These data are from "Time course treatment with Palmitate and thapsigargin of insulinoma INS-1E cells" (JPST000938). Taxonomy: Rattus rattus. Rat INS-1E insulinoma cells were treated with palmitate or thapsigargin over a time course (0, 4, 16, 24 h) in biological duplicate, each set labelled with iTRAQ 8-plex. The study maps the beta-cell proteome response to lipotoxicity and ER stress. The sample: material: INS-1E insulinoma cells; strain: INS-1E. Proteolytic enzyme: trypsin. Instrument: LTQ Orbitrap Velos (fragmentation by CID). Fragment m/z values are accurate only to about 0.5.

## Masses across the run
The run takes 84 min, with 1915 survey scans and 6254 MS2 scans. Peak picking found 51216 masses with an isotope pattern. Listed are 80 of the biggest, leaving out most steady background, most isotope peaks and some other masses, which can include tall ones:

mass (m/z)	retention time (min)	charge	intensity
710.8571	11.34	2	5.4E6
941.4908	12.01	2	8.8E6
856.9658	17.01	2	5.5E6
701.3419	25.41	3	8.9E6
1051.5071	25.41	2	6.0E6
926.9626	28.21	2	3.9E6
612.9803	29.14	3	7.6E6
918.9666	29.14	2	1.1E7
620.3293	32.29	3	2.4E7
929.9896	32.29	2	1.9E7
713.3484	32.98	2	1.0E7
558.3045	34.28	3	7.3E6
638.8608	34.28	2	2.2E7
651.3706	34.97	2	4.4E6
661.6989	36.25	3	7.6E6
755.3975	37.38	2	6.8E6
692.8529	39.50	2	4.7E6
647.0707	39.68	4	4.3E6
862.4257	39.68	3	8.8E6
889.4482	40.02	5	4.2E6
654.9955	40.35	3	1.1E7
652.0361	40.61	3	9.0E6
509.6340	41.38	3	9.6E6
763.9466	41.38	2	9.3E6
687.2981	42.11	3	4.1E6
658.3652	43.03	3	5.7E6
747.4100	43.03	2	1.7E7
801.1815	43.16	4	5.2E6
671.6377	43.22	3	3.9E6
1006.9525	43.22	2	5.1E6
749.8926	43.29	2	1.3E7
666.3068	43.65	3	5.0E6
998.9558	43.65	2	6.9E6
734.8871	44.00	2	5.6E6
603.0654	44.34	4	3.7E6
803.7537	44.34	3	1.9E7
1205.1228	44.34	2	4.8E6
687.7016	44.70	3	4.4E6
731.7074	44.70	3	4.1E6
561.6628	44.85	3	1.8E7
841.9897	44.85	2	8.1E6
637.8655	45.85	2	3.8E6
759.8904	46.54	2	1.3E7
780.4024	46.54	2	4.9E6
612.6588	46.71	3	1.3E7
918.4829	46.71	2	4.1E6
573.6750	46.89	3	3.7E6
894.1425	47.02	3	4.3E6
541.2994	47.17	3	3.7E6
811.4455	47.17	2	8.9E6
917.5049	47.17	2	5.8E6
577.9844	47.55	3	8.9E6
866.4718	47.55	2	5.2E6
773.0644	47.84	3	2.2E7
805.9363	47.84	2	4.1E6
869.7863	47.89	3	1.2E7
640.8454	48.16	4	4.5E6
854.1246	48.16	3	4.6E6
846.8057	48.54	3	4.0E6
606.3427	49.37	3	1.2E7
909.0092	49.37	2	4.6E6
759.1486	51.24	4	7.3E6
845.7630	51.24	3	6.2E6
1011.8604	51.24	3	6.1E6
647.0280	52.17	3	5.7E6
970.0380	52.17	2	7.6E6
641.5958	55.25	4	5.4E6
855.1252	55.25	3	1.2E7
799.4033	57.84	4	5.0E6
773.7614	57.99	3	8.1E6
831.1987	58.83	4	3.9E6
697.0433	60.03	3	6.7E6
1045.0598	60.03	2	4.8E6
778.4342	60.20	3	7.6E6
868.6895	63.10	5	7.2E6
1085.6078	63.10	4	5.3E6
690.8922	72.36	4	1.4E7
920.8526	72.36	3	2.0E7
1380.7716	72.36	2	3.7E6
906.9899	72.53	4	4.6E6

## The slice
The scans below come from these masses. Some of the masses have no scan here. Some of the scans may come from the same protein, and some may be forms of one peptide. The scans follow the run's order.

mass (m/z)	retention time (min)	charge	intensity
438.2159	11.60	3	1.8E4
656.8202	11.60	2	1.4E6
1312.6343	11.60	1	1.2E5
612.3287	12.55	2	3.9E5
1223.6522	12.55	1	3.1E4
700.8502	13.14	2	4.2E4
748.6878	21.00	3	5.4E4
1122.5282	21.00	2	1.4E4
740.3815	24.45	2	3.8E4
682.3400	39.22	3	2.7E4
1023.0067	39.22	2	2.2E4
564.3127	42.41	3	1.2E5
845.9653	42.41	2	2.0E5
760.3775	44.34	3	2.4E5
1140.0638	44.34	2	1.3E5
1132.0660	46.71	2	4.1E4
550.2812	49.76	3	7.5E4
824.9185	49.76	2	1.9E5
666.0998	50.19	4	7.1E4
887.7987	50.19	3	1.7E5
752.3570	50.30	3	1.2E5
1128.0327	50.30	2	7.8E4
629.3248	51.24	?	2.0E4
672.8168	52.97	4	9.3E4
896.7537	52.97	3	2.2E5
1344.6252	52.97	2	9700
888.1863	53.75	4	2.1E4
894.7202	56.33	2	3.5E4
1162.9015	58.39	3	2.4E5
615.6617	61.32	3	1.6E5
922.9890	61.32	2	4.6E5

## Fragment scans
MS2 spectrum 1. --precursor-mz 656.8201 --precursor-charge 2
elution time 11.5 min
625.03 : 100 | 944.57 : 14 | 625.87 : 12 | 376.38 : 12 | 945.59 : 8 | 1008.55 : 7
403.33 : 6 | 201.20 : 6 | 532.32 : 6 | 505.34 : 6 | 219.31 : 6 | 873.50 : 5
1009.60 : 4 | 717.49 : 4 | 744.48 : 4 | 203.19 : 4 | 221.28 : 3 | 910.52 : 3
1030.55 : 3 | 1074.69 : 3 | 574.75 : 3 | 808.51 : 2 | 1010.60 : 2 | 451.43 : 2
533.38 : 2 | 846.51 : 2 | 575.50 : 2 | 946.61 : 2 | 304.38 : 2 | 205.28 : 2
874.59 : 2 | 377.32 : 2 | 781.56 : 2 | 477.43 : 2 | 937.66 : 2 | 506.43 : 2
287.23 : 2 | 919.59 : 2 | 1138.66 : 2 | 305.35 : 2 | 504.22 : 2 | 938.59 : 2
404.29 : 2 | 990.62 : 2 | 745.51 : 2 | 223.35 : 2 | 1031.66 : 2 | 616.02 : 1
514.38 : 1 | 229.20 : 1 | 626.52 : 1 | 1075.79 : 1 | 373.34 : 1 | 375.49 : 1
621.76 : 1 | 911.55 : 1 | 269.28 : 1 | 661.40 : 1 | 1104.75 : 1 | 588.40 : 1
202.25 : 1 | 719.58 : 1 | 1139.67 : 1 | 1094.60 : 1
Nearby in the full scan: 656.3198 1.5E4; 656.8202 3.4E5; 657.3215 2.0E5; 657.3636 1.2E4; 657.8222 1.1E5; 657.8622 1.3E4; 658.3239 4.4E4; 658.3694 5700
Identified fragments:
403.33 → y3 +VER
532.32 → y4 +E
808.51 → y6 +M(ox)E
376.38 → b1 +(itraq8)-A
505.34 → b2 +E
910.52 → b5 +M(ox)EE
1009.60 → b6 +V
377.32 → b1+i
404.29 → y3+i
506.43 → b2+i
533.38 → y4+i
911.55 → b5+i
1010.60 → b6+i
Likeliest peptide: (itraq8)-AEM(ox)EEVER
Match confidence: good
Source protein: Protein diaphanous homolog 1 (Diaph1, F1M775, Rattus norvegicus)

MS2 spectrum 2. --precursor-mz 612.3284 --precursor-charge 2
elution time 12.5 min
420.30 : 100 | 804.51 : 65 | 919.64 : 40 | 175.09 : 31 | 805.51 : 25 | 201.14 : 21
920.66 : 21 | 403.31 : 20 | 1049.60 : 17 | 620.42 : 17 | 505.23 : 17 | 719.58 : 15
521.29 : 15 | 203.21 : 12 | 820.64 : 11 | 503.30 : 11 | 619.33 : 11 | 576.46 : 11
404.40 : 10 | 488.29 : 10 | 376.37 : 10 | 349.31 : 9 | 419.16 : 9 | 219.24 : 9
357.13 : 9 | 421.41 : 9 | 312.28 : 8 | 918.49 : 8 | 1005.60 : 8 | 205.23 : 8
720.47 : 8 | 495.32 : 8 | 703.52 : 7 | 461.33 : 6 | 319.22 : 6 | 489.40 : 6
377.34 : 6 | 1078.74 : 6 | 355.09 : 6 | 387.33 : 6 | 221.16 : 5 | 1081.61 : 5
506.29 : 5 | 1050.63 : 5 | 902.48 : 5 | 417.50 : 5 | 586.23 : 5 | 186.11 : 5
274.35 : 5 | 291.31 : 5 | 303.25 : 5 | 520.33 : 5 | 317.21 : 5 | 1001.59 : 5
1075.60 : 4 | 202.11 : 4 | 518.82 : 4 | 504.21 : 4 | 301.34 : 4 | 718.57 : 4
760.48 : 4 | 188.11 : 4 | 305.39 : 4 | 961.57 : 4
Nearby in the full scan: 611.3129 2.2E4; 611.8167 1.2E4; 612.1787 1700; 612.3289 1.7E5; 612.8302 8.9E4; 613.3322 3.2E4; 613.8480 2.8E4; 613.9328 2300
Identified fragments:
175.09 → y1 +R
505.23 → y4 +TND
703.52 → y6 +VV
804.51 → y7 +T
420.30 → b1 +(itraq8)-D
521.29 → b2 +T
620.42 → b3 +V
719.58 → b4 +V
820.64 → b5 +T
1049.60 → b7 +ND
387.33 → y3-NH3
488.29 → y4-NH3
586.23 → y5-H2O
503.30 → b2-H2O
421.41 → b1+i
504.21 → b2-H2O+i
506.29 → y4+i
720.47 → b4+i
805.51 → y7+i
1050.63 → b7+i
Likeliest peptide: (itraq8)-DTVVTNDR
Match confidence: firm
Source protein: Plasma alpha-L-fucosidase (Fuca2, Q6AYS4, Rattus norvegicus)

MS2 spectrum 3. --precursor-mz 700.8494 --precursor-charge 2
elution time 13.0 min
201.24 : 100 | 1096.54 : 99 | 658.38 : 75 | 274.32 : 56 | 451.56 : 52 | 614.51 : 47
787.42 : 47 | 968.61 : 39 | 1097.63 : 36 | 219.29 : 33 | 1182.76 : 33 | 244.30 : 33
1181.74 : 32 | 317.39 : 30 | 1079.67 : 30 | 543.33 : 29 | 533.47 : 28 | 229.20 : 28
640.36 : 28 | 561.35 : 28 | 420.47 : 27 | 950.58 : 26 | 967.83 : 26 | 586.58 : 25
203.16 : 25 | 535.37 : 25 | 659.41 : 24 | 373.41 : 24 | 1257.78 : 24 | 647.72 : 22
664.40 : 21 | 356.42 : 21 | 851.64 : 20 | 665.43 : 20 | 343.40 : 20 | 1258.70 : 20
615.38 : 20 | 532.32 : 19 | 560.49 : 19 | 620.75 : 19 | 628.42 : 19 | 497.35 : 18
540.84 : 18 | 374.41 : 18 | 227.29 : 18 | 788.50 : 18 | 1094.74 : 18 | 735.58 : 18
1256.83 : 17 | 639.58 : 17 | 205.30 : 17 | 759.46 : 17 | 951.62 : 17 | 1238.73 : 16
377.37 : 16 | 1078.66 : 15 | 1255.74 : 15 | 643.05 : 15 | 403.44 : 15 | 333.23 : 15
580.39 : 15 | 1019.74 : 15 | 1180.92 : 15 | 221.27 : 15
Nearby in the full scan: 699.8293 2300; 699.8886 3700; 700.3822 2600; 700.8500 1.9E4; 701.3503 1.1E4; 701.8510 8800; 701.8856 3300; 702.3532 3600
Identified fragments:
451.56 → y1 +K(itraq8)
614.51 → y2 +Y
229.20 → b2 +(ac)-GE
543.33 → b5 +ASR
658.38 → b6 +D
787.42 → b7 +E
950.58 → b8 +Y
640.36 → b6-H2O
201.24 → a2
759.46 → a7
615.38 → y2+i
659.41 → b6+i
788.50 → b7+i
951.62 → b8+i
Likeliest peptide: (ac)-GEASRDEYK(itraq8)
Match confidence: good
Source protein: MIF4G domain-containing protein (Mif4gd, Q6AXU7, Rattus norvegicus)

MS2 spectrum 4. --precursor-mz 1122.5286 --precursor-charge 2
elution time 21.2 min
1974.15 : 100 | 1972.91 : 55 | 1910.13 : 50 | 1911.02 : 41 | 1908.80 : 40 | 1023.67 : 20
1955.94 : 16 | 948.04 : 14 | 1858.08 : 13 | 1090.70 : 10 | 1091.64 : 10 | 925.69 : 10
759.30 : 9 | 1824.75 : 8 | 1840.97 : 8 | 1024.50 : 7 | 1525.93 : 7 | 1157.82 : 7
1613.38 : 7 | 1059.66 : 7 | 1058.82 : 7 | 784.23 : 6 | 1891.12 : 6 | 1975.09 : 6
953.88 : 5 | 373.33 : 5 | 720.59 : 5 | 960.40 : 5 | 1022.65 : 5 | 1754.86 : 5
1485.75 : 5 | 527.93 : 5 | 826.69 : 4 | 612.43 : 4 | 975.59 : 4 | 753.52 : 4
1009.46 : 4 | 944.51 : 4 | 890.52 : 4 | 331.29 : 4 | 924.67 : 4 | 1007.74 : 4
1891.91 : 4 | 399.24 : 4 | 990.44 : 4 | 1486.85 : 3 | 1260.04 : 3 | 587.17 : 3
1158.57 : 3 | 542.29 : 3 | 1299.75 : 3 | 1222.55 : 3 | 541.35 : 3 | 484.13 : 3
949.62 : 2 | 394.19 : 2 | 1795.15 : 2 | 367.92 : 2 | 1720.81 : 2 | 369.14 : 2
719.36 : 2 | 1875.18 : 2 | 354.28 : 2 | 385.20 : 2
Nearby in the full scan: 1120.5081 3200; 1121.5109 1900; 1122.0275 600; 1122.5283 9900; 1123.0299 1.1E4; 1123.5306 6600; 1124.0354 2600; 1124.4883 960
Identified fragments:
759.30 → y7
1023.67 → b6
1299.75 → b8 +EM(ox)
1485.75 → b10 +GE
1858.08 → b14
1972.91 → b15 +D
542.29 → b2-H2O
890.52 → b5-H2O
1955.94 → b15-NH3
1840.97 → y16 or b14-NH3
1024.50 → b6+i
1486.85 → b10+i
Likeliest peptide: (itraq8)-VRGQYDEM(ox)GESVADDPR
Match confidence: good
Source protein: Piccolo (presynaptic cytomatrix protein) (Pclo, F1M7V4, Rattus norvegicus)

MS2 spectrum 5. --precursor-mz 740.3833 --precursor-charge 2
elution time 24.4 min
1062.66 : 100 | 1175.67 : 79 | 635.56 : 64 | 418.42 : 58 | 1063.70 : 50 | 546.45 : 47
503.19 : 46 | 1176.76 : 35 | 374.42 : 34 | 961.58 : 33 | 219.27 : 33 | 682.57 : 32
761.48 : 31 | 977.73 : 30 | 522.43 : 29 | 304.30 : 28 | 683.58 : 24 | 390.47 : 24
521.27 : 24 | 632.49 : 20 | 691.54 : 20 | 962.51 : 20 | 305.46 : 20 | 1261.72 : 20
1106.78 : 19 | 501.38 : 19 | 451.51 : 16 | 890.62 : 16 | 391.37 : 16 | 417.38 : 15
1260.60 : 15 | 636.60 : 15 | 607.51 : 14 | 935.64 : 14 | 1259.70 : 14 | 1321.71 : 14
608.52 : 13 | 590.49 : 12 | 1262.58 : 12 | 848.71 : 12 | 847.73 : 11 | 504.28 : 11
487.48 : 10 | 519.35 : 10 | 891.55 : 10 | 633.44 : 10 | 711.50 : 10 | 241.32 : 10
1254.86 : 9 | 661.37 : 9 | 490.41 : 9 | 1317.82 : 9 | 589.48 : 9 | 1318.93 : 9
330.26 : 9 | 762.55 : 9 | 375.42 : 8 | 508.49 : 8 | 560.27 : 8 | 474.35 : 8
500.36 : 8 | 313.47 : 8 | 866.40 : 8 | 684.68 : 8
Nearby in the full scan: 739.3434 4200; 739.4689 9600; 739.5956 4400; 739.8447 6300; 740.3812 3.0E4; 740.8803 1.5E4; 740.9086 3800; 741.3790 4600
Identified fragments:
374.42 → y3 +AQR
632.49 → y5 +EE
761.48 → y6 +E
890.62 → y7 +E
961.58 → y8 +A
1062.66 → y9 +T
418.42 → b1 +(itraq8)-L
590.49 → b3 +TA
848.71 → b5 +EE
977.73 → b6 +E
1106.78 → b7 +E
390.47 → a1
691.54 → a4
375.42 → y3+i
633.44 → y5+i
762.55 → y6+i
891.55 → y7+i
962.51 → y8+i
1063.70 → y9+i
Likeliest peptide: (itraq8)-LTAEEEEAQR
Match confidence: firm
Source protein: Sodium/calcium exchanger 2 (Slc8a2, P48768, Rattus norvegicus)

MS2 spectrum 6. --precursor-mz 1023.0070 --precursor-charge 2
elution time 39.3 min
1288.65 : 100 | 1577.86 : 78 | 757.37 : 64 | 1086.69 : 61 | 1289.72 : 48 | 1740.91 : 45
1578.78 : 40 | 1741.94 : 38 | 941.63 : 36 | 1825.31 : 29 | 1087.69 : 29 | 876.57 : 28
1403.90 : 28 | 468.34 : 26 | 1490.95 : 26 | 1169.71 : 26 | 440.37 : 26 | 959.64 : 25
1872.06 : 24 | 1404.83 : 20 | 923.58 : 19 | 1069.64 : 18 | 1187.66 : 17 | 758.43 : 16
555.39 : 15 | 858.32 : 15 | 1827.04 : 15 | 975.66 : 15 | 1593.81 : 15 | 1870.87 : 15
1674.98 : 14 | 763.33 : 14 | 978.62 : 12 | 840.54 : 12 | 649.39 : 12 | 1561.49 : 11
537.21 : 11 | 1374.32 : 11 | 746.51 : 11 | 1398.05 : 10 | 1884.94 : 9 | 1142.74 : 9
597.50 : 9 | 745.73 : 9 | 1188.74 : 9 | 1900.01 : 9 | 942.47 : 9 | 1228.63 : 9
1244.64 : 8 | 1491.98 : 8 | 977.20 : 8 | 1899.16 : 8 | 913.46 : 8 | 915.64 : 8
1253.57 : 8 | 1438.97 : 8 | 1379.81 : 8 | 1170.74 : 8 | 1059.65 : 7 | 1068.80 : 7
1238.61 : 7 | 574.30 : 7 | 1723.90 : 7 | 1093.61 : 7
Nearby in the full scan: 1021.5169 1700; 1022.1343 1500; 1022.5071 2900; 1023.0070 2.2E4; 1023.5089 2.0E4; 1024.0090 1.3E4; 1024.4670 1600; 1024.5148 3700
Identified fragments:
649.39 → y6
763.33 → y7 +N
876.57 → y8 +L
1086.69 → y10 +PL
1187.66 → y11 +T
1288.65 → y12 +T
1403.90 → y13 +D
1490.95 → y14 +S
1577.86 → y15 +S
468.34 → b1 +(itraq8)-Y
555.39 → b2 +S
757.37 → b4 +SD
959.64 → b6 +TT
1169.71 → b8 +PL
1870.87 → b15
574.30 → y5-H2O
1068.80 → y10-H2O
1069.64 → y10-NH3
840.54 → b5-H2O
941.63 → b6-H2O
1379.81 → b10-NH3
440.37 → a1
758.43 → b4+i
942.47 → b6-H2O+i
1087.69 → y10+i
1188.74 → y11+i
1289.72 → y12+i
1404.83 → y13+i
1491.98 → y14+i
1578.78 → y15+i
Likeliest peptide: (itraq8)-YSSDTTPLLNGSSQDR
Match confidence: firm
Source protein: Golgi SNAP receptor complex member 1 (Gosr1, Q62931, Rattus norvegicus)

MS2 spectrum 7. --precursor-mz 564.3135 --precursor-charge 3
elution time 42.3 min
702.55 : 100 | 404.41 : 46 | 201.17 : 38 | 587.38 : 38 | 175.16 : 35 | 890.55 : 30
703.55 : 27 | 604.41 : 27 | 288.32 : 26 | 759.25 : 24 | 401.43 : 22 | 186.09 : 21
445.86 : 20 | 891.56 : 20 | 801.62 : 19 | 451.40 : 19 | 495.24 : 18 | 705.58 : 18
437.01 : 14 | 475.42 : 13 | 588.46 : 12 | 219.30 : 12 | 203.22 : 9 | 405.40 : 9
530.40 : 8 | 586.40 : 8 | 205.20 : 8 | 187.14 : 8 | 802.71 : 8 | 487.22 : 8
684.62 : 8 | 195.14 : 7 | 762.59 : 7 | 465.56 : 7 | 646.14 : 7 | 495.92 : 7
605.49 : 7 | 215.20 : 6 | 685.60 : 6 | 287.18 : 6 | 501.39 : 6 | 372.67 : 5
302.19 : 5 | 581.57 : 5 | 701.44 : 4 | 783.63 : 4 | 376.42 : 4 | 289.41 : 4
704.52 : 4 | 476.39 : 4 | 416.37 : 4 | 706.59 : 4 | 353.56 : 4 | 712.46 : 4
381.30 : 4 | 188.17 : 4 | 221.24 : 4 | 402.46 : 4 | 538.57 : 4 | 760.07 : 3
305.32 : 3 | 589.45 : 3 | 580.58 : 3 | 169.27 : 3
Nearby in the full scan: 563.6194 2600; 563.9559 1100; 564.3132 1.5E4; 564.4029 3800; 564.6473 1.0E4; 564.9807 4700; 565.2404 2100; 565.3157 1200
Identified fragments:
175.16 → y1 +R
288.32 → y2 +I
401.43 → y3 +L
201.17 → y3(2+)
530.40 → y4 +E
587.38 → y5 +G
801.62 → y7 +VD
465.56 → y8(2+) +Q
404.41 → b1 +(itraq8)-V
475.42 → b2 +A
604.41 → b3 +E
705.58 → b4 +T
762.59 → b5 +G
890.55 → b6 +Q
445.86 → b6(2+)
495.24 → b7(2+) +V
759.25 → b12(2+)
586.40 → b3-H2O
437.01 → b6-H2O(2+)
376.42 → a1
702.55 → y6 or b11(2+)
402.46 → y3+i
405.40 → b1+i
476.39 → b2+i
588.46 → y5+i
605.49 → b3+i
706.59 → b4+i
802.71 → y7+i
891.56 → b6+i
Likeliest peptide: (itraq8)-VAETGQVDGELIR
Match confidence: firm
Source protein: Microtubule crosslinking factor 1 (Mtcl1, A0A8I6AVZ7, Rattus norvegicus)

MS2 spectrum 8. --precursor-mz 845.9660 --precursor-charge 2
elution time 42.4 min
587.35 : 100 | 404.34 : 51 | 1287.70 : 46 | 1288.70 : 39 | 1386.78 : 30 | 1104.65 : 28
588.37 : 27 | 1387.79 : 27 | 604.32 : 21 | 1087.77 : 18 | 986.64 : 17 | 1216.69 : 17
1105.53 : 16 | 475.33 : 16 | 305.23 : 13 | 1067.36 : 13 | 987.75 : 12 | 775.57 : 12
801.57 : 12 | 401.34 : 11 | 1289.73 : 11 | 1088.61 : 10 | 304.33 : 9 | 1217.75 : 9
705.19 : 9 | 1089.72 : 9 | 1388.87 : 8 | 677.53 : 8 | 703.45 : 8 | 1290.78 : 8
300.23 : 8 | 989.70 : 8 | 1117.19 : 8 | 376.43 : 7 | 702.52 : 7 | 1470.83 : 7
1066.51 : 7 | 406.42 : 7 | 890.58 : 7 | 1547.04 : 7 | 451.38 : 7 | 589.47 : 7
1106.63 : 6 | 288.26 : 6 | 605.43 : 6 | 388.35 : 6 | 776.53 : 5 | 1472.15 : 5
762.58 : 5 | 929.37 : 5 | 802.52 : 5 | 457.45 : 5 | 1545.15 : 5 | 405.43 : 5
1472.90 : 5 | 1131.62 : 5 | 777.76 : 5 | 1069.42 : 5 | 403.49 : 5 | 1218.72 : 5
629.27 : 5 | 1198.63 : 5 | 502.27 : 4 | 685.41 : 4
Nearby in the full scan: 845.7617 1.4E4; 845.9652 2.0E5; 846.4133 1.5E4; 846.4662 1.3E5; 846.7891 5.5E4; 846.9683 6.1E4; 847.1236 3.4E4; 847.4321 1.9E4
The same neutral mass as scan 7, in a different charge state and at about the same time. The peaks in common include that scan's b2, b3, b5, b6, y2, y3, y5 and y7.
Identified fragments:
288.26 → y2 +IR
401.34 → y3 +L
587.35 → y5 +GE
702.52 → y6 +D
801.57 → y7 +V
986.64 → y9 +GQ
1087.77 → y10 +T
1216.69 → y11 +E
1287.70 → y12 +A
404.34 → b1 +(itraq8)-V
475.33 → b2 +A
604.32 → b3 +E
762.58 → b5 +TG
890.58 → b6 +Q
989.70 → b7 +V
1104.65 → b8 +D
685.41 → y6-NH3
1198.63 → y11-H2O
457.45 → b2-H2O
1386.78 → b11-NH3
376.43 → a1
677.53 → a4
405.43 → b1+i
588.37 → y5+i
605.43 → b3+i
802.52 → y7+i
987.75 → y9+i
1088.61 → y10+i
1105.53 → b8+i
1217.75 → y11+i
1288.70 → y12+i
1387.79 → b11-NH3+i
Likeliest peptide: (itraq8)-VAETGQVDGELIR
Match confidence: firm
Source protein: Microtubule crosslinking factor 1 (Mtcl1, A0A8I6AVZ7, Rattus norvegicus)

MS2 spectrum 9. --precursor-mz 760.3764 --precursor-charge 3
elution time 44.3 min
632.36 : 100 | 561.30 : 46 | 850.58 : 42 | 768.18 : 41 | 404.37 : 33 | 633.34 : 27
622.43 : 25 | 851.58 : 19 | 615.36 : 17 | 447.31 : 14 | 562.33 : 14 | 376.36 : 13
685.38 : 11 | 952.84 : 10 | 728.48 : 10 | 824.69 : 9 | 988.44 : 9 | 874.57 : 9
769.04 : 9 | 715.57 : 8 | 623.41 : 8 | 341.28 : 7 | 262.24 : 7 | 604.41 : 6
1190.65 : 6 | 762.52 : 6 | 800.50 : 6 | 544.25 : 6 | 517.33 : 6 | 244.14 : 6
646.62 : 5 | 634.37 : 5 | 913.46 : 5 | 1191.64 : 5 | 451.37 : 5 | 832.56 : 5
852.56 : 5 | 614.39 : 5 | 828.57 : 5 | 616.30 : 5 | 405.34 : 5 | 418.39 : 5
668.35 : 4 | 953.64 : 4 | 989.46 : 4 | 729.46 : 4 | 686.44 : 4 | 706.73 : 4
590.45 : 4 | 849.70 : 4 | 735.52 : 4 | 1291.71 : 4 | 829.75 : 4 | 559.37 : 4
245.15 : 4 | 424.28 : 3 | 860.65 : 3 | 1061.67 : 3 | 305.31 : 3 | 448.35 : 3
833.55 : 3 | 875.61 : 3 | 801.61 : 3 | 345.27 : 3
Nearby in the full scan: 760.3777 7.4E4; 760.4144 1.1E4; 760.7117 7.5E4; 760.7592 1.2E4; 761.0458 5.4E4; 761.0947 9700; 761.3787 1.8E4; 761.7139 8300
Identified fragments:
262.24 → y2 +SR
447.31 → y4 +AN
561.30 → y5 +N
632.36 → y6 +A
874.57 → y8 +EI
988.44 → y9 +N
715.57 → y13(2+)
404.37 → b1 +(itraq8)-V
622.43 → b2 +W(diox)
735.52 → b3 +L
850.58 → b4 +D
1061.67 → b6 +PN
1190.65 → b7 +E
1291.71 → b8 +T
768.18 → b10(2+) +NE
824.69 → b11(2+) +I
952.84 → b14(2+) +ANA
244.14 → y2-H2O
614.39 → y6-H2O
615.36 → y6-NH3
728.48 → y7-NH3
604.41 → b2-H2O
832.56 → b4-H2O
376.36 → y3 or a1
405.34 → b1+i
448.35 → y4+i
562.33 → y5+i
616.30 → y6-NH3+i
623.41 → b2+i
633.34 → y6+i
729.46 → y7-NH3+i
833.55 → b4-H2O+i
851.58 → b4+i
875.61 → y8+i
989.46 → y9+i
1191.64 → b7+i
Likeliest peptide: (itraq8)-VW(diox)LDPNETNEIANANSR
Match confidence: good
Source protein: Large ribosomal subunit protein eL19 (Rpl19, P84100, Rattus norvegicus)

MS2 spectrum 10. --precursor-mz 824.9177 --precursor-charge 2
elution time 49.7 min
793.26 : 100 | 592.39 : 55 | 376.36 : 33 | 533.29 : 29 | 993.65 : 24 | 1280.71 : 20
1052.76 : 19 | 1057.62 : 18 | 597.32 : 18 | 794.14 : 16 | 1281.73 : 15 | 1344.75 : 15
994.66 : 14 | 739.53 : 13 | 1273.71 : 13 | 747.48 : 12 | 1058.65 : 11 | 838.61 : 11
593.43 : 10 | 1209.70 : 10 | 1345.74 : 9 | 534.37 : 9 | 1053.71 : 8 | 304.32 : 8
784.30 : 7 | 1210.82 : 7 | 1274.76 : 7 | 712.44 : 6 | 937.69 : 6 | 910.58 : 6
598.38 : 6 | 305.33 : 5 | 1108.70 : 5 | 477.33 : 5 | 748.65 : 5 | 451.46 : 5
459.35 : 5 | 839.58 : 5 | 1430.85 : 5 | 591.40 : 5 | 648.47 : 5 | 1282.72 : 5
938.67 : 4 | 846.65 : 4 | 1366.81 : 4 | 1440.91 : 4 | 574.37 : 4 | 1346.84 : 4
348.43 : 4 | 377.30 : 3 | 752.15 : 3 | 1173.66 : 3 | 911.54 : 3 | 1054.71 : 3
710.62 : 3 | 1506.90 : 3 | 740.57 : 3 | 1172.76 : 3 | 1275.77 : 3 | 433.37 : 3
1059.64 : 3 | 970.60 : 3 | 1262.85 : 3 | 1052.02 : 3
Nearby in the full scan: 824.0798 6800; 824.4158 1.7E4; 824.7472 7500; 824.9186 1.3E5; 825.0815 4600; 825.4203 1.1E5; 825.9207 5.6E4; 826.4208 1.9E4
Identified fragments:
597.32 → y5
712.44 → y6 +D
910.58 → y8 +VV
1057.62 → y9 +F
1172.76 → y10 +D
1273.71 → y11 +T
376.36 → b1 +(itraq8)-A
477.33 → b2 +T
592.39 → b3 +D
739.53 → b4 +F
838.61 → b5 +V
937.69 → b6 +V
1052.76 → b7 +D
459.35 → b2-H2O
574.37 → b3-H2O
1262.85 → b9-NH3
348.43 → a1
377.30 → b1+i
593.43 → b3+i
598.38 → y5+i
740.57 → b4+i
839.58 → b5+i
911.54 → y8+i
938.67 → b6+i
1053.71 → b7+i
1058.65 → y9+i
1274.76 → y11+i
Likeliest peptide: (itraq8)-ATDFVVDRAGM(ox)F
Match confidence: firm
Source protein: Isocitrate dehydrogenase [NADP], mitochondrial (Idh2, P56574, Rattus norvegicus)

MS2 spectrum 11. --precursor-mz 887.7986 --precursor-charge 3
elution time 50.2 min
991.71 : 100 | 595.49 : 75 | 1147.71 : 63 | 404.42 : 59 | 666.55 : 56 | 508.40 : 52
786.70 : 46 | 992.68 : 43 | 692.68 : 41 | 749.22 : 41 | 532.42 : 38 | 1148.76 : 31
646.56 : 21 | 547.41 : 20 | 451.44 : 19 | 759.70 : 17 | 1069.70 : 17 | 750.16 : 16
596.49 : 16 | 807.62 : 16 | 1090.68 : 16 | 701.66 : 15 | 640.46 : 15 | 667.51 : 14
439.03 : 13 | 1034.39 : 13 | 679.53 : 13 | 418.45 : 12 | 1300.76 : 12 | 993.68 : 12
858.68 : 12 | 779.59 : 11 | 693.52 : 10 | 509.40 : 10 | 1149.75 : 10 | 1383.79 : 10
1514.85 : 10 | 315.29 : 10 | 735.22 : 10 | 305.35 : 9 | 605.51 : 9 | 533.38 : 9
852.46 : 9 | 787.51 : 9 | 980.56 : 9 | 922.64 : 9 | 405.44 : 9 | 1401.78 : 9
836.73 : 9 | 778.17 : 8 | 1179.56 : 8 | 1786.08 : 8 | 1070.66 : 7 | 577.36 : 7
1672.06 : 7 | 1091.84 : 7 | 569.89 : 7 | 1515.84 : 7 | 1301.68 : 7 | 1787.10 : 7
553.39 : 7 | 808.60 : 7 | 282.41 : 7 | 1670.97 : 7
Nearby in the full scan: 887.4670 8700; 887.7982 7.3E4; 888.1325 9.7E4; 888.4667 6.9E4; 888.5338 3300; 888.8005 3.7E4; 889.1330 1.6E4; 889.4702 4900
Identified fragments:
451.44 → y1 +K(itraq8)
508.40 → y2 +G
595.49 → y3 +S
666.55 → y4 +A
779.59 → y5 +L
439.03 → y6(2+) +P
991.71 → y7 +D
1090.68 → y8 +V
1147.71 → y9 +G
404.42 → b1 +(itraq8)-V
532.42 → b2 +Q
679.53 → b3 +F
807.62 → b4 +Q
922.64 → b5 +D
1069.70 → b6 +M(ox)
1300.76 → b8 +C(cam)A
1401.78 → b9 +T
701.66 → b9(2+)
1514.85 → b10 +I
786.70 → b11(2+) +G
1670.97 → b12 +V
1786.08 → b13 +D
1034.39 → b16(2+) +PLA
577.36 → y3-H2O
858.68 → y6-H2O
1383.79 → b9-H2O
692.68 → b9-H2O(2+)
749.22 → b10-H2O(2+)
405.44 → b1+i
509.40 → y2+i
533.38 → b2+i
596.49 → y3+i
667.51 → y4+i
808.60 → b4+i
992.68 → y7+i
1070.66 → b6+i
1091.84 → y8+i
1148.76 → y9+i
1301.68 → b8+i
1515.84 → b10+i
1672.06 → b12+i
1787.10 → b13+i
Likeliest peptide: (itraq8)-VQFQDM(ox)C(cam)ATIGVDPLASGK(itraq8)
Match confidence: firm
Source protein: Vacuolar-sorting protein SNF8 (Snf8, Q5RK19, Rattus norvegicus)

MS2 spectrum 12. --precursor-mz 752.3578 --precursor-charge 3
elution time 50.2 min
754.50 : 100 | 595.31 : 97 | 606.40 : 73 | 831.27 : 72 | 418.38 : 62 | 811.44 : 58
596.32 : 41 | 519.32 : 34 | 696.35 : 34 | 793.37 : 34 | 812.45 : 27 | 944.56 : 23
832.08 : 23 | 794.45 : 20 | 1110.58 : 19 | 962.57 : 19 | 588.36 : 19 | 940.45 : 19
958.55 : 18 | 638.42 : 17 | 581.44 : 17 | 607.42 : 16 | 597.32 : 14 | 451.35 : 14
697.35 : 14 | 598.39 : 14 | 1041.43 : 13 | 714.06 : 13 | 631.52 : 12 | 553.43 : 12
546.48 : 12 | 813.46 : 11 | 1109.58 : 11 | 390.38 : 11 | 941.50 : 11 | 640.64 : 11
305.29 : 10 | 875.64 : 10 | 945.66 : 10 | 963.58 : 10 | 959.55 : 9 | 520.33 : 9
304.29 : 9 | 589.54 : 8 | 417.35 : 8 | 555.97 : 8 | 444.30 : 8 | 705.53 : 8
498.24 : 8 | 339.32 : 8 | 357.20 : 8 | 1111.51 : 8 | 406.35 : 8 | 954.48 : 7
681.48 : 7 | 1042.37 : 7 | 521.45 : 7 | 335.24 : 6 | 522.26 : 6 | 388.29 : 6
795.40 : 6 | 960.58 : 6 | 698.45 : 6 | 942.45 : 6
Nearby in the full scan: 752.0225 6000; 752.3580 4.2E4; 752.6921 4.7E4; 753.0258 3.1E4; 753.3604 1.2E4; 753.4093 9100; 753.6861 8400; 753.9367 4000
Identified fragments:
335.24 → y2 +C(cam)R
498.24 → y3 +Y
595.31 → y4 +P
696.35 → y5 +T
811.44 → y6 +D
958.55 → y7 +F
406.35 → b1 +(itraq8)-T
519.32 → b2 +L
606.40 → b3 +S
875.64 → b6 +PGD
962.57 → b7 +S
1109.58 → b8 +F
831.27 → b13(2+)
793.37 → y6-H2O
940.45 → y7-H2O
638.42 → y10-H2O(2+)
588.36 → b3-H2O
944.56 → b7-H2O
546.48 → b8-H2O(2+)
714.06 → b11-H2O(2+)
520.33 → b2+i
589.54 → b3-H2O+i
596.32 → y4+i
607.42 → b3+i
697.35 → y5+i
794.45 → y6-H2O+i
812.45 → y6+i
941.50 → y7-H2O+i
945.66 → b7-H2O+i
959.55 → y7+i
963.58 → b7+i
Likeliest peptide: (itraq8)-TLSPGDSFSTFDTPYC(cam)R
Match confidence: firm
Source protein: Omega-amidase NIT2 (Nit2, Q497B0, Rattus norvegicus)

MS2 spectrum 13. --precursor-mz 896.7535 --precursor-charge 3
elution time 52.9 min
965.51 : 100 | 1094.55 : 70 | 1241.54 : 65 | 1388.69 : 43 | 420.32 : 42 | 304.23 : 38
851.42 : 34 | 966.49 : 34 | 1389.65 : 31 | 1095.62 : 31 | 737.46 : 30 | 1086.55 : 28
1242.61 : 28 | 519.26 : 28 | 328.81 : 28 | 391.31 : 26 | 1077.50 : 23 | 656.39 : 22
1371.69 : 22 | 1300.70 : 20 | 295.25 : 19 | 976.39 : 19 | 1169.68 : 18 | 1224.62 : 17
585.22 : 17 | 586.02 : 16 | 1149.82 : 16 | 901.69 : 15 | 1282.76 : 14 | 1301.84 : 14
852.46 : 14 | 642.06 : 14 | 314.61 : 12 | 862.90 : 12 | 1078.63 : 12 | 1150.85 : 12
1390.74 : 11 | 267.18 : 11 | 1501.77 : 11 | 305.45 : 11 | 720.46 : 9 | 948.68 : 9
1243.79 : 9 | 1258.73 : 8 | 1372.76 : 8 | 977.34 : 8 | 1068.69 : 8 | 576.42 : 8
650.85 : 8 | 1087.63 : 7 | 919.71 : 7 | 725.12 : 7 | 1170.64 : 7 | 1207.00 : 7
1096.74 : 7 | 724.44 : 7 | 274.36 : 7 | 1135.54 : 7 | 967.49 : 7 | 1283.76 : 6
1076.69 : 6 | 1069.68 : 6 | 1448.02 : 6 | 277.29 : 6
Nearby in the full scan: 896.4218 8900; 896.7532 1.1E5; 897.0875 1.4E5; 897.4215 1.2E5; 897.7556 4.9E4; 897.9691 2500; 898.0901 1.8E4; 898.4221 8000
Identified fragments:
304.23 → y2 +ER
391.31 → y3 +S
519.26 → y4 +Q
737.46 → y5 +W(diox)
851.42 → y6 +N
965.51 → y7 +N
1094.55 → y8 +E
1241.54 → y9 +F
1388.69 → y10 +F
1501.77 → y11 +I
420.32 → b1 +(itraq8)-D
656.39 → b3 +VH
328.81 → b3(2+)
1086.55 → b7
1300.70 → b9 +TI
650.85 → b9(2+)
724.44 → b10(2+) +F
862.90 → b12(2+) +FE
919.71 → b13(2+) +N
976.39 → b14(2+) +N
1149.82 → b16(2+) +W(diox)Q
1077.50 → y8-NH3
1068.69 → b7-H2O
1169.68 → b8-H2O
1282.76 → b9-H2O
642.06 → b9-H2O(2+)
852.46 → y6+i
966.49 → y7+i
1069.68 → b7-H2O+i
1078.63 → y8-NH3+i
1087.63 → b7+i
1095.62 → y8+i
1170.64 → b8-H2O+i
1242.61 → y9+i
1283.76 → b9-H2O+i
1301.84 → b9+i
1389.65 → y10+i
Likeliest peptide: (itraq8)-DVHEDSVTIFFENNW(diox)QSER
Match confidence: good
Source protein: FMR1 autosomal homolog 2 (Fxr2, A0A8J8YNR6, Rattus norvegicus)

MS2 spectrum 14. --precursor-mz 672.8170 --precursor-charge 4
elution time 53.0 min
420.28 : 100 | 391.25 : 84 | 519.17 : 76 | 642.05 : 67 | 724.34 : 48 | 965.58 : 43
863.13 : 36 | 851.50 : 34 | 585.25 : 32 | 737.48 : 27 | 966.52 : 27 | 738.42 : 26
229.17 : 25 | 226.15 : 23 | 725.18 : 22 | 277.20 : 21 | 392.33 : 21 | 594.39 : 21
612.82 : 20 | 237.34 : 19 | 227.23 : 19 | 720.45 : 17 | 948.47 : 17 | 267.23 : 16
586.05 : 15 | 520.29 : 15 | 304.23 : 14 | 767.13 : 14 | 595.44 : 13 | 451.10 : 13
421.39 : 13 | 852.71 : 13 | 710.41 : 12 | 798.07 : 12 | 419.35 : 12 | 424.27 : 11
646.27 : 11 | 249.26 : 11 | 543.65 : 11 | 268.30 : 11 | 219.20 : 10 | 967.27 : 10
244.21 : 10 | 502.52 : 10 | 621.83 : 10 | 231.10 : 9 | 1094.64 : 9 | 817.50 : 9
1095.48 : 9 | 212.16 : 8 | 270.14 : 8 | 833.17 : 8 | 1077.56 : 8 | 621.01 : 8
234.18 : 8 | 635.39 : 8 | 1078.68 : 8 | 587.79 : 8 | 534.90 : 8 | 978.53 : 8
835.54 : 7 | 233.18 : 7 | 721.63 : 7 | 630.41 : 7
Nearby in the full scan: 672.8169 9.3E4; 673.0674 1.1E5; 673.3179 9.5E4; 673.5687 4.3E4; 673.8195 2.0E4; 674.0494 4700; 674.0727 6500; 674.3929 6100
Same neutral mass as scan 13, in a different charge state and at about the same time. Shared peaks include scan 13's b1, y2, y3, y4, y5, y7 and y8.
Identified fragments:
304.23 → y2 +ER
391.25 → y3 +S
519.17 → y4 +Q
737.48 → y5 +W(diox)
965.58 → y7 +NN
1094.64 → y8 +E
420.28 → b1 +(itraq8)-D
451.10 → b5(2+)
594.39 → b8(2+) +SVT
798.07 → b11(2+) +IFF
948.47 → y7-NH3
642.05 → b9-H2O(2+)
724.34 → b10(2+) or y17(3+)
851.50 → y6 or y13(2+)
421.39 → b1+i
520.29 → y4+i
966.52 → y7+i
Likeliest peptide: (itraq8)-DVHEDSVTIFFENNW(diox)QSER
Match confidence: good
Source protein: FMR1 autosomal homolog 2 (Fxr2, A0A8J8YNR6, Rattus norvegicus)

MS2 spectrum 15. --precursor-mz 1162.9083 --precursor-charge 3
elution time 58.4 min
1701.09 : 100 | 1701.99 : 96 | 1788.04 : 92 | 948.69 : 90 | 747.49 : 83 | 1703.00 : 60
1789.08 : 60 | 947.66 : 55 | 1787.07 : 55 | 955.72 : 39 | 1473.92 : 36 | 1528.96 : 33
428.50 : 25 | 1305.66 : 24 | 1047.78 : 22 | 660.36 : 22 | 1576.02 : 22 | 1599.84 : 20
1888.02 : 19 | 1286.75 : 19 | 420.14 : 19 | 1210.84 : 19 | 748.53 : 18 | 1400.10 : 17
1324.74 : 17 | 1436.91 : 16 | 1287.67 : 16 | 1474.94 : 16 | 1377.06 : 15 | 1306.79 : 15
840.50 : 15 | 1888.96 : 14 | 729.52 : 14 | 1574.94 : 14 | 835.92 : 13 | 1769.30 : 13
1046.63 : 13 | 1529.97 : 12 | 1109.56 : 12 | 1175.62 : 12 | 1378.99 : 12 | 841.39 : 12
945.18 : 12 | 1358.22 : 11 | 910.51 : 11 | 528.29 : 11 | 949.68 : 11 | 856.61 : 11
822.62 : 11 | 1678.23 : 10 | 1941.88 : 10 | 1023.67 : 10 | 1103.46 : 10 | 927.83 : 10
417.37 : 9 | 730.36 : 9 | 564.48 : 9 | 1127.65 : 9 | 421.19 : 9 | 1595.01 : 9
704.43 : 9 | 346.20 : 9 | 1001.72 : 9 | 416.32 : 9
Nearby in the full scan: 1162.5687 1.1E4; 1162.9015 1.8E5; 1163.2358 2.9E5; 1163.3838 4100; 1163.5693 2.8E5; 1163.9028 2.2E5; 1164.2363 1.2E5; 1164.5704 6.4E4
Identified fragments:
660.36 → y6
747.49 → y7 +S
947.66 → y9 +SL
1046.63 → y10 +V
1377.06 → y13 +AC(cam)V
1473.92 → y14 +P
1574.94 → y15 +T
1787.07 → y17 +PD
1888.02 → y18 +T
856.61 → b5
955.72 → b6 +V
1286.75 → b9 +M(ox)AL
1400.10 → b10 +L
1528.96 → b11 +E
1599.84 → b12 +A
1701.09 → b13 +T
729.52 → y7-H2O
748.53 → y7+i
1287.67 → b9+i
1474.94 → y14+i
1529.97 → b11+i
1701.99 → b13+i
1888.96 → y18+i
Likeliest peptide: (itraq8)-MGM(diox)EAVM(ox)ALLEATPDTPAC(cam)VVSLSGNQSVR
Match confidence: tentative
Lower-ranked matches: (itraq8)-M(diox)GMEAVM(ox)ALLEATPDTPAC(cam)VVSLSGNQSVR (speculative)
The fragments leave the site open.
Source protein: ATP-dependent 6-phosphofructokinase, liver type (Pfkl, P30835, Rattus norvegicus)

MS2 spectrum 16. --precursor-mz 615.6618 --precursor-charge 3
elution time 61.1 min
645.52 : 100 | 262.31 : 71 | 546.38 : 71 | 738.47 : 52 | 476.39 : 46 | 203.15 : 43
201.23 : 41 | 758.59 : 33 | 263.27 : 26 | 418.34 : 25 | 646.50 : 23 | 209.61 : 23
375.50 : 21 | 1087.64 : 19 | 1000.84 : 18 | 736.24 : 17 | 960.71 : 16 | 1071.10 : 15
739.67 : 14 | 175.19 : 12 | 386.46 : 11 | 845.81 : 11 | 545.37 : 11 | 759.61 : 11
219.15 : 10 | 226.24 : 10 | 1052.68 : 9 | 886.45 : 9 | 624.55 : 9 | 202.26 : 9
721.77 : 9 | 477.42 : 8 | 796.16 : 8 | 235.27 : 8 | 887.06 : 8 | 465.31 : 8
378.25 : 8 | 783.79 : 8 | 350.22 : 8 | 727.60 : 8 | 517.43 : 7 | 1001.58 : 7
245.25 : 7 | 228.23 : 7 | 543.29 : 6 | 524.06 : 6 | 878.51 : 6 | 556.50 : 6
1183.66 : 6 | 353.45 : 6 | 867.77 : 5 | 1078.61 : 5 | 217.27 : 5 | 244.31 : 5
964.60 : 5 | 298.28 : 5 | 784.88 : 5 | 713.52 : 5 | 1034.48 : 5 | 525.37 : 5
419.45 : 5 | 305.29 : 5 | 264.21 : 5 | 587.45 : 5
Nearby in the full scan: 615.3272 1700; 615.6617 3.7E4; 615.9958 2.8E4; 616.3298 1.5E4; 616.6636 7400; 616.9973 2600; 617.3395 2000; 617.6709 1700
Identified fragments:
175.19 → y1 +R
262.31 → y2 +S
375.50 → y3 +L
476.39 → y4 +T
738.47 → y6 +DM(ox)
1087.64 → y9 +SDF
418.34 → b1 +(itraq8)-L
546.38 → b2 +Q
645.52 → b3 +V
758.59 → b4 +I
960.71 → b6 +SD
736.24 → b10(2+)
244.31 → y2-H2O
245.25 → y2-NH3
1183.66 → y10-NH3
545.37 → b7-H2O(2+)
419.45 → b1+i
477.42 → y4+i
646.50 → b3+i
739.67 → y6+i
759.61 → b4+i
Likeliest peptide: (itraq8)-LQVISDFDM(ox)TLSR
Match confidence: firm
Source protein: 7-methylguanosine phosphate-specific 5'-nucleotidase (Nt5c3b, Q6AYP7, Rattus norvegicus)

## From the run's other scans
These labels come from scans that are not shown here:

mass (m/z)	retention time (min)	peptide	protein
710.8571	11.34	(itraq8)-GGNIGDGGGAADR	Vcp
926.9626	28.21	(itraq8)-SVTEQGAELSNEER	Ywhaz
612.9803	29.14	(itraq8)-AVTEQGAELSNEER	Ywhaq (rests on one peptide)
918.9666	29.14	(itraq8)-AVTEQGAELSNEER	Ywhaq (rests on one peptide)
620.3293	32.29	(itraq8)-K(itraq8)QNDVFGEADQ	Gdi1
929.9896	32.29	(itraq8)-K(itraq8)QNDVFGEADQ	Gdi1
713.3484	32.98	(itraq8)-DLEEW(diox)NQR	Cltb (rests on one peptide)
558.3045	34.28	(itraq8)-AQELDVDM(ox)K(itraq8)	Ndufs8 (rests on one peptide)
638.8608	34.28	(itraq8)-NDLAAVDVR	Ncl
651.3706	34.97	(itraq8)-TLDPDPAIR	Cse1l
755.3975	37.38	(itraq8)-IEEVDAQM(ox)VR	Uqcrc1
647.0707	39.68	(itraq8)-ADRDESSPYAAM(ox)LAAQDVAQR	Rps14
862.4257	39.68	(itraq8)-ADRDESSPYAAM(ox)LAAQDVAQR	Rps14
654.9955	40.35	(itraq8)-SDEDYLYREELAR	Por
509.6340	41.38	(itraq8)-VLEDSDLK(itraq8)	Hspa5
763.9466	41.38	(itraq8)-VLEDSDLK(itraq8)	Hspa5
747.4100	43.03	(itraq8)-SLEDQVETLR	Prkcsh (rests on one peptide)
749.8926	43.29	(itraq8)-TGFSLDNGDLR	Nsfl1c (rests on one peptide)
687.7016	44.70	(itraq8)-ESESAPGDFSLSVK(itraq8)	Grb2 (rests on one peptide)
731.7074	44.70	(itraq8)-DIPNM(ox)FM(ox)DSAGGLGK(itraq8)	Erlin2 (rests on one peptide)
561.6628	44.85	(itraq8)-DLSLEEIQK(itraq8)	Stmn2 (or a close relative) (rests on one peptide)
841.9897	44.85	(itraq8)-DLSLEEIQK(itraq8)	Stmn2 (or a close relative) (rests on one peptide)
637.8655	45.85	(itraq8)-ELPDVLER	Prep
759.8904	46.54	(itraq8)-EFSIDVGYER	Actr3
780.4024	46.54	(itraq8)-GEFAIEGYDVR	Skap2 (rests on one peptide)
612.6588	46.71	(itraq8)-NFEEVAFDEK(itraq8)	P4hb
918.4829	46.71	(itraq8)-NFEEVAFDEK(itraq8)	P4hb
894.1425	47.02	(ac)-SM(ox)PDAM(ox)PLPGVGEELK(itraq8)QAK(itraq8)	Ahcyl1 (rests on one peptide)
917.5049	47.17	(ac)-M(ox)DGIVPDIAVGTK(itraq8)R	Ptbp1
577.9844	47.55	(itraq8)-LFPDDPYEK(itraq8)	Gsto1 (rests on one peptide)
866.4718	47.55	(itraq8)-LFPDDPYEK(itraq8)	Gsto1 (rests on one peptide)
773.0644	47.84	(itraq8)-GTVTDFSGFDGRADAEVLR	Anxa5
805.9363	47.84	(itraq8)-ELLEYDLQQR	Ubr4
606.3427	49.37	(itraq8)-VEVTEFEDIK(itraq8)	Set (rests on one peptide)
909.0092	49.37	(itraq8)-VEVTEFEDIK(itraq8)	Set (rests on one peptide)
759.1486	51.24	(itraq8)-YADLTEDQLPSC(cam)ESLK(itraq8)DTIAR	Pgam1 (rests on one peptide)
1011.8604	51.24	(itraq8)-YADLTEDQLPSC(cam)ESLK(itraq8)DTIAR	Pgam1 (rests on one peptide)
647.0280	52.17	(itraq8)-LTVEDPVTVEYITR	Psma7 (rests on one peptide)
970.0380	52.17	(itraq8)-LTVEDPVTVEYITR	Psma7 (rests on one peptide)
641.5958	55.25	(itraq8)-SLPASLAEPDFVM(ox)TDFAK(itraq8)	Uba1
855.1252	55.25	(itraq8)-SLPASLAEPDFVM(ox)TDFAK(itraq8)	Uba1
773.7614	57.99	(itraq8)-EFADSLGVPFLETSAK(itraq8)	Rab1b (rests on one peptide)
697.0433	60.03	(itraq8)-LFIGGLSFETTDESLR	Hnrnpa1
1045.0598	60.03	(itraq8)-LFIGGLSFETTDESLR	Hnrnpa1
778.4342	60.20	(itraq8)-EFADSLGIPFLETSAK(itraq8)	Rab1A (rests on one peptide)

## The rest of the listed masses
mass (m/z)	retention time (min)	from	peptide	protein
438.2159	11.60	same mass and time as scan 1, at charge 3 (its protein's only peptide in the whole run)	(itraq8)-AEM(ox)EEVER	Diaph1 (rests on one peptide)
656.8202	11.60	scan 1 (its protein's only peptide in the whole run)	(itraq8)-AEM(ox)EEVER	Diaph1 (rests on one peptide)
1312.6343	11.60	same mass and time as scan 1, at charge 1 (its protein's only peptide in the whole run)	(itraq8)-AEM(ox)EEVER	Diaph1 (rests on one peptide)
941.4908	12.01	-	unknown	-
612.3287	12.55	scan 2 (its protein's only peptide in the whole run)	(itraq8)-DTVVTNDR	Fuca2 (rests on one peptide)
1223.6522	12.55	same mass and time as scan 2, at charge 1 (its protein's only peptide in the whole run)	(itraq8)-DTVVTNDR	Fuca2 (rests on one peptide)
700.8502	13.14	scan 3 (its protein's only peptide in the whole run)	(ac)-GEASRDEYK(itraq8)	Mif4gd (rests on one peptide)
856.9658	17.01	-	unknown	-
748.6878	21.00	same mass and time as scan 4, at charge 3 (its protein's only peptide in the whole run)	(itraq8)-VRGQYDEM(ox)GESVADDPR	Pclo (rests on one peptide)
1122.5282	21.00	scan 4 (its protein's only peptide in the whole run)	(itraq8)-VRGQYDEM(ox)GESVADDPR	Pclo (rests on one peptide)
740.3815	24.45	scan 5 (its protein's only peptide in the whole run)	(itraq8)-LTAEEEEAQR	Slc8a2 (rests on one peptide)
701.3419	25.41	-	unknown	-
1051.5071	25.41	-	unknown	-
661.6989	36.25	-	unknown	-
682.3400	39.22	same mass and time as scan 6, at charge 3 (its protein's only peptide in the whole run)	(itraq8)-YSSDTTPLLNGSSQDR	Gosr1 (rests on one peptide)
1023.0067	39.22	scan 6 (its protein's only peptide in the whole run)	(itraq8)-YSSDTTPLLNGSSQDR	Gosr1 (rests on one peptide)
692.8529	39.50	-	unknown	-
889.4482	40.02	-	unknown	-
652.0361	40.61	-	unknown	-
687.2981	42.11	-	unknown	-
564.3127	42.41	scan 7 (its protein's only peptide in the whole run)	(itraq8)-VAETGQVDGELIR	Mtcl1 (rests on one peptide)
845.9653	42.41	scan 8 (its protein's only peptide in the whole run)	(itraq8)-VAETGQVDGELIR	Mtcl1 (rests on one peptide)
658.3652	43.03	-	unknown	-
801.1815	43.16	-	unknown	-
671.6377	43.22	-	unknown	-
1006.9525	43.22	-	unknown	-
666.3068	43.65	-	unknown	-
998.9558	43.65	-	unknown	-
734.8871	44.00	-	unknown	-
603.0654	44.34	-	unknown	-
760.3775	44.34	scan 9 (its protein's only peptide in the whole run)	(itraq8)-VW(diox)LDPNETNEIANANSR	Rpl19 (rests on one peptide)
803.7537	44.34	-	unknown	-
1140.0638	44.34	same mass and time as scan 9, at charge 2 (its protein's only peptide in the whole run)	(itraq8)-VW(diox)LDPNETNEIANANSR	Rpl19 (rests on one peptide)
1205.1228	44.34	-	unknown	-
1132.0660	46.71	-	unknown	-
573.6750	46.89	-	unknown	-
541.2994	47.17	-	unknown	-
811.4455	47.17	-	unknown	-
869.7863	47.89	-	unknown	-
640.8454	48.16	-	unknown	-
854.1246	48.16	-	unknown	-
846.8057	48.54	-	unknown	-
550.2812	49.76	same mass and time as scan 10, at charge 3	(itraq8)-ATDFVVDRAGM(ox)F	Idh2
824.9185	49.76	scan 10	(itraq8)-ATDFVVDRAGM(ox)F	Idh2
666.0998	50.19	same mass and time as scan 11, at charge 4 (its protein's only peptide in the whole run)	(itraq8)-VQFQDM(ox)C(cam)ATIGVDPLASGK(itraq8)	Snf8 (rests on one peptide)
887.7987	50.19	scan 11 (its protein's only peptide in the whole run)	(itraq8)-VQFQDM(ox)C(cam)ATIGVDPLASGK(itraq8)	Snf8 (rests on one peptide)
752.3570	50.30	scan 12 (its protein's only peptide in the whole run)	(itraq8)-TLSPGDSFSTFDTPYC(cam)R	Nit2 (rests on one peptide)
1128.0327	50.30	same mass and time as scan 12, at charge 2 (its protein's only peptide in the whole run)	(itraq8)-TLSPGDSFSTFDTPYC(cam)R	Nit2 (rests on one peptide)
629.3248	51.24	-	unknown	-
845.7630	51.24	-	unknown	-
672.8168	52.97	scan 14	(itraq8)-DVHEDSVTIFFENNW(diox)QSER	Fxr2
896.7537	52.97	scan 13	(itraq8)-DVHEDSVTIFFENNW(diox)QSER	Fxr2
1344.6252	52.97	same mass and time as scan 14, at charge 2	(itraq8)-DVHEDSVTIFFENNW(diox)QSER	Fxr2
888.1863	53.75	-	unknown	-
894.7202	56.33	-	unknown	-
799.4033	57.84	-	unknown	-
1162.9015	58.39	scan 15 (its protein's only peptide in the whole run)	(itraq8)-MGM(diox)EAVM(ox)ALLEATPDTPAC(cam)VVSLSGNQSVR (site uncertain)	Pfkl (rests on one peptide)
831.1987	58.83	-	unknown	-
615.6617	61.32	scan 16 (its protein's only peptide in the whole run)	(itraq8)-LQVISDFDM(ox)TLSR	Nt5c3b (rests on one peptide)
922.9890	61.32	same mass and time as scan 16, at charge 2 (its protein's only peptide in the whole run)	(itraq8)-LQVISDFDM(ox)TLSR	Nt5c3b (rests on one peptide)
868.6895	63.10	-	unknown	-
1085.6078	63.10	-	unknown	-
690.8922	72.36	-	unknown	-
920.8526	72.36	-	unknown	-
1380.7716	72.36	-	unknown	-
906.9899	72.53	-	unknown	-